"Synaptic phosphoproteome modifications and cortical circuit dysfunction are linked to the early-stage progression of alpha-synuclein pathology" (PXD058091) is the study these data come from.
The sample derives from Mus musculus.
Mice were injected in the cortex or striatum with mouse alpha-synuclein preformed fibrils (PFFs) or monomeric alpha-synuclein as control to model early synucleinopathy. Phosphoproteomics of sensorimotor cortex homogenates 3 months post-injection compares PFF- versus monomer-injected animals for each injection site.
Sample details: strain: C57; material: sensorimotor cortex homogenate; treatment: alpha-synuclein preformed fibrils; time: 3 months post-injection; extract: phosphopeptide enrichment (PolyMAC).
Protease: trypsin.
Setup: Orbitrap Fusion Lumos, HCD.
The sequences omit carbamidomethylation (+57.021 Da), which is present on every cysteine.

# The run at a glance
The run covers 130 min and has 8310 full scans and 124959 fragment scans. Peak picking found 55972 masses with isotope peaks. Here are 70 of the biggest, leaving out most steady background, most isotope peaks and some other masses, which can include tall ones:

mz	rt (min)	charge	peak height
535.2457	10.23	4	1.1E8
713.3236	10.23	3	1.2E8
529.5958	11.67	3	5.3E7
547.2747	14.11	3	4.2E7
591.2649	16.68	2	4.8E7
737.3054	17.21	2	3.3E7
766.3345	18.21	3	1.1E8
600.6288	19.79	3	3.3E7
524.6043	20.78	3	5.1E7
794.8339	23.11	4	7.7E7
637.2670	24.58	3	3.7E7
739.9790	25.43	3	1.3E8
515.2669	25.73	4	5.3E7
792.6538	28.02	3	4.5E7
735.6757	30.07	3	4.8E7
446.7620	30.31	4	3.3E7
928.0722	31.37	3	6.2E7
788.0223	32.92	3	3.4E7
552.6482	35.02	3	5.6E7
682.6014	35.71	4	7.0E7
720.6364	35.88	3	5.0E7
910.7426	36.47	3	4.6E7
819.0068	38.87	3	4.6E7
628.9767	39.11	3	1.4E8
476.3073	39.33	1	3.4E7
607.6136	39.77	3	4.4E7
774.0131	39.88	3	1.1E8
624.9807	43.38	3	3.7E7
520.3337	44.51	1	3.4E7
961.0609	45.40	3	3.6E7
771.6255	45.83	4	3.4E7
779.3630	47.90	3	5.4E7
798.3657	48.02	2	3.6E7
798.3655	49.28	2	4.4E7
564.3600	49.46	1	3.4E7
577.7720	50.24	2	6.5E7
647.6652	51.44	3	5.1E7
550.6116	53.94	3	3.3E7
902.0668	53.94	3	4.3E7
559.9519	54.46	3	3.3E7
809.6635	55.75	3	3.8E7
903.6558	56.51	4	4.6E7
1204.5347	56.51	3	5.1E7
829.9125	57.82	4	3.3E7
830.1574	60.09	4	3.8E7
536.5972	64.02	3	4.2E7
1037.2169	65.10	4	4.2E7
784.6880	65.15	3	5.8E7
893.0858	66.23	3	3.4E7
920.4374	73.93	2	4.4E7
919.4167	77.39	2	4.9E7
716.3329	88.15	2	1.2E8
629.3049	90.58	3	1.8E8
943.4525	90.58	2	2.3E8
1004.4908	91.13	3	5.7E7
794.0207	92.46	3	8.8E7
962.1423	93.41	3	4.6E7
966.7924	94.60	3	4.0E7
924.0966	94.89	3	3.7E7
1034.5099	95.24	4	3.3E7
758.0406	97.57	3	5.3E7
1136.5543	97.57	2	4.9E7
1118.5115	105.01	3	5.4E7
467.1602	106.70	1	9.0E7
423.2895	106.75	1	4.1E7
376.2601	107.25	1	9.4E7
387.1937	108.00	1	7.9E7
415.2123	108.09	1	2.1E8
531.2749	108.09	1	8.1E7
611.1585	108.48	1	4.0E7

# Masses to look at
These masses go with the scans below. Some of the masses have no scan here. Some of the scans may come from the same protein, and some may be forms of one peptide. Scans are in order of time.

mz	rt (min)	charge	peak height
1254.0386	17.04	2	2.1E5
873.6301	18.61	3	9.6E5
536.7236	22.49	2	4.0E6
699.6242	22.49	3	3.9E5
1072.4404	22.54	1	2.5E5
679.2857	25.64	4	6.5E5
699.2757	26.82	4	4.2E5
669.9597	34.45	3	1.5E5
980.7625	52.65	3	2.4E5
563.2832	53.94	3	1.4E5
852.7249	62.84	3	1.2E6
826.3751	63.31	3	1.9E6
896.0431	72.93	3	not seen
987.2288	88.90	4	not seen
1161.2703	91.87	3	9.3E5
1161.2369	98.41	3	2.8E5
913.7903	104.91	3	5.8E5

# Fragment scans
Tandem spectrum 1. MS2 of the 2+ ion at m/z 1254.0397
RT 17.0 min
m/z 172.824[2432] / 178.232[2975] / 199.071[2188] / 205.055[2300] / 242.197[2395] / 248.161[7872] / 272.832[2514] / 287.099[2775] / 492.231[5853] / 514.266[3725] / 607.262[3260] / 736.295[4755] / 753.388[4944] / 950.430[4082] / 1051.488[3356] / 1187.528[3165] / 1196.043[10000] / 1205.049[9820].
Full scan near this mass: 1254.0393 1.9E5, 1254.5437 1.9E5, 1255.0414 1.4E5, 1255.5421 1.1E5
Peak labels: y2+ at 248.161, int(NDG) at 287.099, y4+ at 492.231, b5+ at 514.266, y5+ at 607.262, y6+ at 736.295, b7-H2O+ at 753.388, y8+ at 950.430, y9+ at 1051.488, p-H3PO4++ at 1205.049
Rank 1: KNDGVKESS(ph)ESTNTTIEDEDTK 30% / KNDGVKESSES(ph)TNTTIEDEDTK 30% / KNDGVKES(ph)SESTNTTIEDEDTK 20% / KNDGVKESSEST(ph)NTTIEDEDTK 10%
From: Calcium/calmodulin-dependent protein kinase type II subunit alpha (Camk2a, P11798)

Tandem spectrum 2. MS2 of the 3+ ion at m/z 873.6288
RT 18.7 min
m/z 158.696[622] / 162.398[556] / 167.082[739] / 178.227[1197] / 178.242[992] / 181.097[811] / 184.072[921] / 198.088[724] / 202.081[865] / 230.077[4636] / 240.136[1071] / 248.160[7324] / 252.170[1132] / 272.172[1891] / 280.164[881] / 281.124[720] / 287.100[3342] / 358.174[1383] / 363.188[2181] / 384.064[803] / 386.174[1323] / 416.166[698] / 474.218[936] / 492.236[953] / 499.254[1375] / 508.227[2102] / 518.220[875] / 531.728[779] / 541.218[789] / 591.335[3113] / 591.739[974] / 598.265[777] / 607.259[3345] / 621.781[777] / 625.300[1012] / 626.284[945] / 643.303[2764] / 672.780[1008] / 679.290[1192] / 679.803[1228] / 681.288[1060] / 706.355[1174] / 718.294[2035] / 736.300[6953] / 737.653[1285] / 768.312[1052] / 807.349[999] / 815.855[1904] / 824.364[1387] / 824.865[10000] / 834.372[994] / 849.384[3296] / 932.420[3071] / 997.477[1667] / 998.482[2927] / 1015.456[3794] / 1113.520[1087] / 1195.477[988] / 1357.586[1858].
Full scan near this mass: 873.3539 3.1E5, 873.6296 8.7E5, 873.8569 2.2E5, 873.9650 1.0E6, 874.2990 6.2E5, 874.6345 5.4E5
Peak labels: a2+ at 202.081, b2+ at 230.077, y2+ at 248.160, b3+ at 287.100, y3+ at 363.188, y4-H2O+ at 474.218, y4+ at 492.236, y5+ at 607.259, b6-H2O+ at 625.300, b6-NH3+ at 626.284, b6+ at 643.303, y6-H2O+ at 718.294, y6+ at 736.300, y7+ at 849.384, y8-H3PO4+ at 932.420
Rank 1: NDGVKES(ph)S(ph)ES(ph)TNTT(ph)IEDEDTK 15% / NDGVKESS(ph)ES(ph)T(ph)NTT(ph)IEDEDTK 10% / NDGVKES(ph)SES(ph)T(ph)NTT(ph)IEDEDTK 10% / NDGVKES(ph)S(ph)EST(ph)NTT(ph)IEDEDTK 10%
From: Calcium/calmodulin-dependent protein kinase type II subunit alpha (Camk2a, P11798), if the peptide is right

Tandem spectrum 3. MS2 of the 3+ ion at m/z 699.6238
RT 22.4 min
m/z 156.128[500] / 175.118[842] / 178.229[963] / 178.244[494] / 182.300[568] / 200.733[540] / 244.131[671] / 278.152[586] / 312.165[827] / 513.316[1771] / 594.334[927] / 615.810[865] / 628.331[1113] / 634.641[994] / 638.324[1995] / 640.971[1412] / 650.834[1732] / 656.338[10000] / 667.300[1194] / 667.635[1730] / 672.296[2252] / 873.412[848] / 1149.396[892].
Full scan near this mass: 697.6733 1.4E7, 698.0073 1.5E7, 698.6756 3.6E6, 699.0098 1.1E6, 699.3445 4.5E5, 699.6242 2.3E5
Peak labels: nothing assigned
Rank 1: unidentified

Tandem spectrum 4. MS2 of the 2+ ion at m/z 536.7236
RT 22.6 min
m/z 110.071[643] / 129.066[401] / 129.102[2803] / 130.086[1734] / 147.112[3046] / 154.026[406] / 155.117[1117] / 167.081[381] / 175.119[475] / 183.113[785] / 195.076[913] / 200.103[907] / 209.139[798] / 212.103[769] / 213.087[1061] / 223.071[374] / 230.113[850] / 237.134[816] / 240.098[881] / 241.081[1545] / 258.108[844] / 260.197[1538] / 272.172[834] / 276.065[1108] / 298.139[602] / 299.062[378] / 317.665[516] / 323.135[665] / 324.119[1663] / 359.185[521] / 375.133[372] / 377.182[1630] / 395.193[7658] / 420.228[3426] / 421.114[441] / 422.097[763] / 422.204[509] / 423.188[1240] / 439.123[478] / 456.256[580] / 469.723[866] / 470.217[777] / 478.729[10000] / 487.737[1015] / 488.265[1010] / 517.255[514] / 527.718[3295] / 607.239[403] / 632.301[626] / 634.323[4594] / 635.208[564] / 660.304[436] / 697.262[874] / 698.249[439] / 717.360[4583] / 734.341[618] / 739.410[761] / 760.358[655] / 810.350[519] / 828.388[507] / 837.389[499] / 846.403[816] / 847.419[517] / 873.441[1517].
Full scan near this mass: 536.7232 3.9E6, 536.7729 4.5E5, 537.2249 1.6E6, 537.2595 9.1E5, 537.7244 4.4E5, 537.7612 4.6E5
Peak labels: y1-H2O+ at 129.102, y1-NH3+ at 130.086, y1+ at 147.112, a2+ at 230.113, b2-H2O+ at 240.098, b2-NH3+ at 241.081, b2+ at 258.108, y2+ at 260.197, y5++ at 317.665, y6-H3PO4++ at 359.185, int(VDC) at 375.133, y3+ at 420.228, b3-H2O+ at 421.114, b3-NH3+ at 422.097, b3+ at 439.123, p-H3PO4++ at 487.737, p-H2O++ at 527.718, y5+ at 634.323, b5-H2O+ at 635.208, y6-H3PO4+ at 717.360, y7-H3PO4+ at 846.403
Rank 1: QET(ph)VDCLK 99%
From: Calcium/calmodulin-dependent protein kinase type II subunit alpha (Camk2a, P11798) (or a close relative)

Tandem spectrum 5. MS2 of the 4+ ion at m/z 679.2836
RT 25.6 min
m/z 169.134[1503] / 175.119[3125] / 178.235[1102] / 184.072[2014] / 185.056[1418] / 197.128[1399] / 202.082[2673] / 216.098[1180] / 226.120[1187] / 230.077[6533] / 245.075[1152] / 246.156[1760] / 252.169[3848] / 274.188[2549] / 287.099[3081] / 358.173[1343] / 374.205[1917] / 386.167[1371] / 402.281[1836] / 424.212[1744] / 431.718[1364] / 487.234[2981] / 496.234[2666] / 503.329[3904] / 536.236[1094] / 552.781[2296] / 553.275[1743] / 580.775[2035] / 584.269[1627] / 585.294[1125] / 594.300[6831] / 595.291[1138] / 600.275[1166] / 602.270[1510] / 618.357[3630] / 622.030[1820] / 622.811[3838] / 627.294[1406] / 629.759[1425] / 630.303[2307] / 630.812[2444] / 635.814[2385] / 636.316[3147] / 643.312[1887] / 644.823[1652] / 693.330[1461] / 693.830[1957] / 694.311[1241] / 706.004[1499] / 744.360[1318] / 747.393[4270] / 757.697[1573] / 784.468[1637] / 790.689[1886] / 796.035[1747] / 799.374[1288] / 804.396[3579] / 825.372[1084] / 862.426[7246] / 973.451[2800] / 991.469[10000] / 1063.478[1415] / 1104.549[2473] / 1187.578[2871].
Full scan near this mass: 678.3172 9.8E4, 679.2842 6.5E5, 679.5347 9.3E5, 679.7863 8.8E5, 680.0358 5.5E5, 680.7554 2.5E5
Peak labels: y1+ at 175.119, a2+ at 202.082, int(TN) at 216.098, b2+ at 230.077, int(ED) at 245.075, y4++ at 252.169, y2+ at 274.188, b3+ at 287.099, a4+ at 358.173, y6++ at 374.205, b4+ at 386.167, y3+ at 402.281, y7++ at 431.718, y8-H2O++ at 487.234, y8++ at 496.234, y4+ at 503.329, y9++ at 552.781, y10-H3PO4++ at 594.300, y5+ at 618.357, b6+ at 643.312, y11-H3PO4++ at 644.823, y6+ at 747.393, y7+ at 862.426, y8-H2O+ at 973.451, y8+ at 991.469, y9+ at 1104.549, y10-H3PO4+ at 1187.578
Rank 1: NDGVKESS(ph)ESTNTT(ph)IEDEDTKVR 25% / NDGVKESSES(ph)TNTT(ph)IEDEDTKVR 20% / NDGVKES(ph)SESTNTT(ph)IEDEDTKVR 20% / NDGVKESSEST(ph)NTT(ph)IEDEDTKVR 10%
From: Calcium/calmodulin-dependent protein kinase type II subunit alpha (Camk2a, P11798), if the peptide is right

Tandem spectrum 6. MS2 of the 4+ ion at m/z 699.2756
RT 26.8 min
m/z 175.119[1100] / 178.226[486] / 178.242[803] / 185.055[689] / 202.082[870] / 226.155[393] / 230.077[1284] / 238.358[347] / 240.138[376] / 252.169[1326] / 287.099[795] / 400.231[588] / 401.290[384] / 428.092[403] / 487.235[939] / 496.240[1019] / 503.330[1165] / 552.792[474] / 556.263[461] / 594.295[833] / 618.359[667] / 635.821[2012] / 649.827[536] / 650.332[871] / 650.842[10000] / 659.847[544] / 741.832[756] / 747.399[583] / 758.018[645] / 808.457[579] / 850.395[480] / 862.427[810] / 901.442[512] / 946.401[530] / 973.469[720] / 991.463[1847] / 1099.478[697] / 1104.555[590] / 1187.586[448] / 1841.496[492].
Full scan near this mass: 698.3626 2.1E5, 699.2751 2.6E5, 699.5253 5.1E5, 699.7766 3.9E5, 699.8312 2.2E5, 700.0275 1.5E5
Peak labels: y1+ at 175.119, a2+ at 202.082, b2+ at 230.077, y4++ at 252.169, b3+ at 287.099, y8-H2O++ at 487.235, y8++ at 496.240, y4+ at 503.330, y10-H3PO4++ at 594.295, y5+ at 618.359, y12-H3PO4++ at 741.832, y6+ at 747.399, y7+ at 862.427, b9+ at 946.401, y8-H2O+ at 973.469, y8+ at 991.463, y9+ at 1104.555, y10-H3PO4+ at 1187.586
Rank 1: NDGVKESSES(ph)TNT(ph)T(ph)IEDEDTKVR 15% / NDGVKESSES(ph)T(ph)NTT(ph)IEDEDTKVR 10% / NDGVKESSEST(ph)NT(ph)T(ph)IEDEDTKVR 10% / NDGVKESS(ph)ESTNT(ph)T(ph)IEDEDTKVR 10%
From: Calcium/calmodulin-dependent protein kinase type II subunit alpha (Camk2a, P11798), if the peptide is right

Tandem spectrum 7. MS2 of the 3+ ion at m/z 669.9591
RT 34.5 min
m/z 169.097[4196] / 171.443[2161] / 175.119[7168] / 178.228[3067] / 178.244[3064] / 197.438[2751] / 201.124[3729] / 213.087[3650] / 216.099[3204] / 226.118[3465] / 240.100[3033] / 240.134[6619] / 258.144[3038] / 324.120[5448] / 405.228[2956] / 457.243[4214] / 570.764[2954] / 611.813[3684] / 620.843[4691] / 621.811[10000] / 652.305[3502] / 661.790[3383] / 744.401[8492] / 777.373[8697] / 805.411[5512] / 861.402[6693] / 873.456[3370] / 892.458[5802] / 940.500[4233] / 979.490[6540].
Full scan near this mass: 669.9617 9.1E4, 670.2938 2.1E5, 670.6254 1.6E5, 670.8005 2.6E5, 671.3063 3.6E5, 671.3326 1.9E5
Peak labels: y1+ at 175.119, y3+ at 405.228, y11++ at 611.813, y14++ at 777.373, y7+ at 805.411, y16-H3PO4++ at 861.402, y8+ at 892.458, y9+ at 979.490
Rank 1: STS(ph)VDDTDKSSSEAIMVR 60% / S(ph)TSVDDTDKSSSEAIMVR 20% / ST(ph)SVDDTDKSSSEAIMVR 10%
From: Cordon-bleu protein-like 1 (Cobll1, Q3UMF0)

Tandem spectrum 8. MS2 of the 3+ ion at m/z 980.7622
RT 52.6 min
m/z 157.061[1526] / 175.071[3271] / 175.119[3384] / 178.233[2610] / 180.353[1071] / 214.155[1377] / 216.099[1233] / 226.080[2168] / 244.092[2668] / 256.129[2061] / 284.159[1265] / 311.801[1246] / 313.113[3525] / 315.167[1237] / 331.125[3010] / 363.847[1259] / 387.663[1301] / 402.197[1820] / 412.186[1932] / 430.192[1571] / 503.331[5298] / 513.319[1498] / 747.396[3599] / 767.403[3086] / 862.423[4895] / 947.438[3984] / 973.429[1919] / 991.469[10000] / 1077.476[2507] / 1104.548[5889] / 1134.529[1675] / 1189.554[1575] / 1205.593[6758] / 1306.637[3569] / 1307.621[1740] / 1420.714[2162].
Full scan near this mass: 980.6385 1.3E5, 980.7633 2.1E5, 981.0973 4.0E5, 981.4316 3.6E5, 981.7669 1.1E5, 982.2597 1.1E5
Peak labels: b2-H2O+ at 157.061, b2+ at 175.071, y1+ at 175.119, int(TN) at 216.099, b3-H2O+ at 244.092, int(SVQ) at 315.167, b4-H2O+ at 331.125, int(SSVQ) at 402.197, b5-H2O+ at 430.192, y4+ at 503.331, y6+ at 747.396, y7+ at 862.423, y17-H3PO4++ at 947.438, y8+ at 991.469, y19-H3PO4++ at 1077.476, y9+ at 1104.548, y10+ at 1205.593, y11+ at 1306.637
Rank 1: SSSSVQLMESS(ph)ESTNTTIEDEDTKVR 30% / SSSSVQLMESSES(ph)TNTTIEDEDTKVR 25% / SSSSVQLMES(ph)SESTNTTIEDEDTKVR 25% / SSSSVQLMESSEST(ph)NTTIEDEDTKVR 5%
From: a variant or close relative of Calcium/calmodulin-dependent protein kinase type II subunit alpha (Camk2a, P11798)

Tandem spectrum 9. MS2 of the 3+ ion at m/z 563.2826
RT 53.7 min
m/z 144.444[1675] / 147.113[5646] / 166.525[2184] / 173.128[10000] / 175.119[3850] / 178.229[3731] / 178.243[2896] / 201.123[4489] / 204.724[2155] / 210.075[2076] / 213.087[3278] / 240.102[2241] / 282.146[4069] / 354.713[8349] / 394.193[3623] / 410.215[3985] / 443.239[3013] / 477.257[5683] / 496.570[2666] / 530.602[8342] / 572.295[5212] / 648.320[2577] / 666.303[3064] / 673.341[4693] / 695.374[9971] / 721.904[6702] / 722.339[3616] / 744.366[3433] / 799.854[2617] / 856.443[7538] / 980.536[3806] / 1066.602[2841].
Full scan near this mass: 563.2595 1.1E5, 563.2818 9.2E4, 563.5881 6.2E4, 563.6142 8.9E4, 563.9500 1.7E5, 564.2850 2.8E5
Peak labels: a2+ at 173.128, y1+ at 175.119, b2+ at 201.123, y4+ at 572.295, y5+ at 673.341, y12-H3PO4++ at 695.374, y12++ at 744.366, y8+ at 980.536
Rank 1: SLPSRS(ph)PPITPNWR 70% / SLPS(ph)RSPPITPNWR 15%
From: Tyrosine-protein phosphatase non-receptor type 3 (Ptpn3, A2ALK8)

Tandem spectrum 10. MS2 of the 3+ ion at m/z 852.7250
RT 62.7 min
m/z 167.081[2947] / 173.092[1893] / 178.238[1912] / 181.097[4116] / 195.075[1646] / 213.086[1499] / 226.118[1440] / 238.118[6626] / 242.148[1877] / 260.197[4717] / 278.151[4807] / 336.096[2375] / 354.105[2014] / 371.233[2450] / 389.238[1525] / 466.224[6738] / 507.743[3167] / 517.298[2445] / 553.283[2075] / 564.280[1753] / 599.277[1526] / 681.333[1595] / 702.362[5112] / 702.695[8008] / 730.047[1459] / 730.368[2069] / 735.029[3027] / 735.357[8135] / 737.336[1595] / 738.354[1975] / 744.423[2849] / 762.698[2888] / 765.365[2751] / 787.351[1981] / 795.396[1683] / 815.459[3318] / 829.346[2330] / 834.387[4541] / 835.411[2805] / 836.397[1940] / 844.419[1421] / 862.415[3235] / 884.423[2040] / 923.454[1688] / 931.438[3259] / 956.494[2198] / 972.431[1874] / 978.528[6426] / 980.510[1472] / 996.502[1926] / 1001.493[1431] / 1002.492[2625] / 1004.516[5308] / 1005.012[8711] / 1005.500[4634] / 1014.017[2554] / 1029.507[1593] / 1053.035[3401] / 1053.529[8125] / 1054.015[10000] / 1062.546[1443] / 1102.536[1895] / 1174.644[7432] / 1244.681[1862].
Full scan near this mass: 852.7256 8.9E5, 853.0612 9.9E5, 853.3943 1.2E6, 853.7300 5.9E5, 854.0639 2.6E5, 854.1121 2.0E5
Peak labels: b2+ at 173.092, y2+ at 260.197, b3-H2O+ at 336.096, b3+ at 354.105, y3-H2O+ at 371.233, y3+ at 389.238, y4+ at 517.298, int(PNQGR) at 553.283, b6-H3PO4+ at 564.280, y6+ at 744.423, y7+ at 815.459, y8+ at 978.528, y18-H3PO4++ at 1004.516, y18-H3PO4++ isotope at 1005.012, y19-H3PO4++ at 1053.035, y19-H3PO4++ isotope at 1053.529, y10+ at 1174.644
Rank 1: ATT(ph)PPNQGRPDS(ph)PVYANLQELK 95%
From: Rho GTPase-activating protein 12 (Arhgap12, Q8C0D4)

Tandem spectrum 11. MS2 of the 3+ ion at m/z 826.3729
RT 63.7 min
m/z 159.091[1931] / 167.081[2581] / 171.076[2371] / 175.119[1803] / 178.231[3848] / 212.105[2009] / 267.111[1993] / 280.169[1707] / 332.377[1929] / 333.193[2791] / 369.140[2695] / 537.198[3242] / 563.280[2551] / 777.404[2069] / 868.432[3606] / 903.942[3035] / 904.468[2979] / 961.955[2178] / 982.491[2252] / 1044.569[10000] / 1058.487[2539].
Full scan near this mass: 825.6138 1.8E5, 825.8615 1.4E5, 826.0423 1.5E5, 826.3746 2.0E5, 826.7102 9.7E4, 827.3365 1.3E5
Peak labels: immonium W at 159.091, y2+ at 333.193, y4+ at 563.280, y6+ at 777.404, y15++ at 868.432, y16++ at 903.942, y9+ at 1044.569
Rank 1: QSS(ph)TADAPEAQHEPGITITEWK picked at isotope +1 35% / QS(ph)STADAPEAQHEPGITITEWK picked at isotope +1 30% / QSST(ph)ADAPEAQHEPGITITEWK picked at isotope +1 20%
From: Phosphorylase b kinase regulatory subunit beta (Phkb, Q7TSH2)

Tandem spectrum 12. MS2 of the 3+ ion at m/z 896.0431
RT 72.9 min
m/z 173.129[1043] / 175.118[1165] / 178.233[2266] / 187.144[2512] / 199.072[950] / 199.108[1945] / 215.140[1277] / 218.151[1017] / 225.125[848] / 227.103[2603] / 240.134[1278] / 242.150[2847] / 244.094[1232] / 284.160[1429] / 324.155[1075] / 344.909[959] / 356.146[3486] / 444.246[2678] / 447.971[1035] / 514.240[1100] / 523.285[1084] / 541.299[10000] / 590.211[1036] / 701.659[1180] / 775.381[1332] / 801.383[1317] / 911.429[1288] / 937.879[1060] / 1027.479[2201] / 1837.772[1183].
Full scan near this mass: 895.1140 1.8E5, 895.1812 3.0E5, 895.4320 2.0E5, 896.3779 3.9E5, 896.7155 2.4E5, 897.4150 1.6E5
Peak labels: a2+ at 187.144, int(EP-CO) at 199.108, b2+ at 215.140, y2+ at 218.151, int(EP) at 227.103, int(VAA) at 242.150, int(NE) at 244.094, b3-H3PO4+ at 284.160, int(PPE) at 324.155, int(EPE) at 356.146, y4+ at 444.246, y9++ at 514.240, y5-H2O+ at 523.285, y5+ at 541.299, y7+ at 801.383, y9+ at 1027.479
Rank 1: TLS(ph)VAAAFNEDEDSEPEEMPPEAK 60% / TLSVAAAFNEDEDS(ph)EPEEMPPEAK 30%
From: PEST proteolytic signal-containing nuclear protein (Pcnp, Q6P8I4)

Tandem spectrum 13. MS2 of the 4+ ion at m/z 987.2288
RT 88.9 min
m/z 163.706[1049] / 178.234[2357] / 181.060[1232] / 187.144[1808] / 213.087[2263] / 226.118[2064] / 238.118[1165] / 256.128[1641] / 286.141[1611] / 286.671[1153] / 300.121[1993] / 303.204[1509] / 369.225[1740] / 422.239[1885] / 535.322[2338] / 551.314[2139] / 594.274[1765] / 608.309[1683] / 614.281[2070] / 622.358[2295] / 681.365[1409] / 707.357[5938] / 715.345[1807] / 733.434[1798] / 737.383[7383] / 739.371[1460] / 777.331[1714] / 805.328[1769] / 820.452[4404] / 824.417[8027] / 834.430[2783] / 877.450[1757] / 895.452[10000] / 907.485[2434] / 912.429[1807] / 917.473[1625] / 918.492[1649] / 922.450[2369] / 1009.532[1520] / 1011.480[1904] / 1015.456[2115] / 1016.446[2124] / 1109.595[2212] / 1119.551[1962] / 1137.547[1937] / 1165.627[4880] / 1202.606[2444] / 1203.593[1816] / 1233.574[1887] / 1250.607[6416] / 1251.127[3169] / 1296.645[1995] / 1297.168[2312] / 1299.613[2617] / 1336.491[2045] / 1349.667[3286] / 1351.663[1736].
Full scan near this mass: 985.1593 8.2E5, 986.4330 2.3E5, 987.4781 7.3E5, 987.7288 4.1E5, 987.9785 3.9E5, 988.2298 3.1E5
Peak labels: b3+ at 286.141, int(SPD) at 300.121, y3+ at 303.204, int(PPQV) at 422.239, int(PPQVL) at 535.322, y5+ at 551.314, b6+ at 608.309, int(PPQVLS) at 622.358, y7+ at 737.383, b8+ at 820.452, y8+ at 824.417, y9-H2O+ at 877.450, y9+ at 895.452, b9+ at 907.485, y11+ at 1109.595, b11+ at 1119.551, b12-NH3+ at 1233.574, b12+ at 1250.607, b13+ at 1349.667
Rank 1: GIDPPQVLSPDMVPPSERGT(ph)PIPDSSSTLASGEFTGVK 35% / GIDPPQVLSPDMVPPS(ph)ERGTPIPDSSSTLASGEFTGVK 15% / GIDPPQVLSPDMVPPSERGTPIPDS(ph)SSTLASGEFTGVK 15% / GIDPPQVLSPDMVPPSERGTPIPDSSS(ph)TLASGEFTGVK 10%
From: Epidermal growth factor receptor substrate 15-like 1 (Eps15l1, Q60902), if the peptide is right

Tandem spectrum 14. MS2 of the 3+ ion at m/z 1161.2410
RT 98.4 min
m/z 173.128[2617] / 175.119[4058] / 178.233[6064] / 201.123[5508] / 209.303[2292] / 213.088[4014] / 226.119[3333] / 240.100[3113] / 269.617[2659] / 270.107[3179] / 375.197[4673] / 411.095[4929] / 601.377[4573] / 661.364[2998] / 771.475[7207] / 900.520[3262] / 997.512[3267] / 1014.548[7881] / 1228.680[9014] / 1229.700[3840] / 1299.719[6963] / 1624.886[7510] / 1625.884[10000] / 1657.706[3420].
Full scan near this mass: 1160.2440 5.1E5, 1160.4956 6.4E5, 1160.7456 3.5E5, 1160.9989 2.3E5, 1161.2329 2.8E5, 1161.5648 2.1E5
Peak labels: a2+ at 173.128, y1+ at 175.119, b2+ at 201.123, int(PD) at 213.088, int(PDG) at 270.107, y3+ at 375.197, y5+ at 601.377, y7+ at 771.475, y8+ at 900.520, y9-NH3+ at 997.512, y9+ at 1014.548, y11+ at 1228.680, y12+ at 1299.719, y15+ at 1624.886, y15+ isotope at 1625.884
Rank 1: SLEQY(ph)DQVPDGVSGTSLPDLATLNEGILLAER picked at isotope +1 40% / SLEQYDQVPDGVSGTS(ph)LPDLATLNEGILLAER picked at isotope +1 15% / SLEQYDQVPDGVS(ph)GTSLPDLATLNEGILLAER picked at isotope +1 15% / S(ph)LEQYDQVPDGVSGTSLPDLATLNEGILLAER picked at isotope +1 10%
From: Epidermal growth factor receptor substrate 15-like 1 (Eps15l1, Q60902), if the peptide is right

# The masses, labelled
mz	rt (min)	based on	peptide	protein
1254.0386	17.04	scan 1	KNDGVKESS(ph)ESTNTTIEDEDTK (site uncertain)	Camk2a
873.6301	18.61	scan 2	NDGVKES(ph)S(ph)ES(ph)TNTT(ph)IEDEDTK (only a guess)	Camk2a, if the peptide is right
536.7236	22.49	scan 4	QET(ph)VDCLK	Camk2a (or a close relative)
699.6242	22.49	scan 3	no label	-
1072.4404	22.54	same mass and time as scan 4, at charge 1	QET(ph)VDCLK	Camk2a (or a close relative)
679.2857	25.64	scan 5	NDGVKESS(ph)ESTNTT(ph)IEDEDTKVR (only a guess)	Camk2a, if the peptide is right
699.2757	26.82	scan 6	NDGVKESSES(ph)TNT(ph)T(ph)IEDEDTKVR (only a guess)	Camk2a, if the peptide is right
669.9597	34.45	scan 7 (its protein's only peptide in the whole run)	STS(ph)VDDTDKSSSEAIMVR (site uncertain)	Cobll1 (rests on one peptide)
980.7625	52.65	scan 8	SSSSVQLMESS(ph)ESTNTTIEDEDTKVR (site uncertain)	a variant or close relative of Camk2a
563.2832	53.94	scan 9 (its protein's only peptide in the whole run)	SLPSRS(ph)PPITPNWR (site uncertain)	Ptpn3 (rests on one peptide)
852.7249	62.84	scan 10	ATT(ph)PPNQGRPDS(ph)PVYANLQELK	Arhgap12
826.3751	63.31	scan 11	QSS(ph)TADAPEAQHEPGITITEWK picked at isotope +1 (site uncertain)	Phkb
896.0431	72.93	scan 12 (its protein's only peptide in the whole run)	TLS(ph)VAAAFNEDEDSEPEEMPPEAK (site uncertain)	Pcnp (rests on one peptide)
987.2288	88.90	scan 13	GIDPPQVLSPDMVPPSERGT(ph)PIPDSSSTLASGEFTGVK (only a guess)	Eps15l1, if the peptide is right
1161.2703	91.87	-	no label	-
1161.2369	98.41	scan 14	SLEQY(ph)DQVPDGVSGTSLPDLATLNEGILLAER picked at isotope +1 (only a guess)	Eps15l1, if the peptide is right
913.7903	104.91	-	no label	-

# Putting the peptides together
- Scans 1, 4 and 8: 3 peptides of Calcium/calmodulin-dependent protein kinase type II subunit alpha (Camk2a, P11798) or of its close relatives. Scans 2, 5 and 6 may belong here too.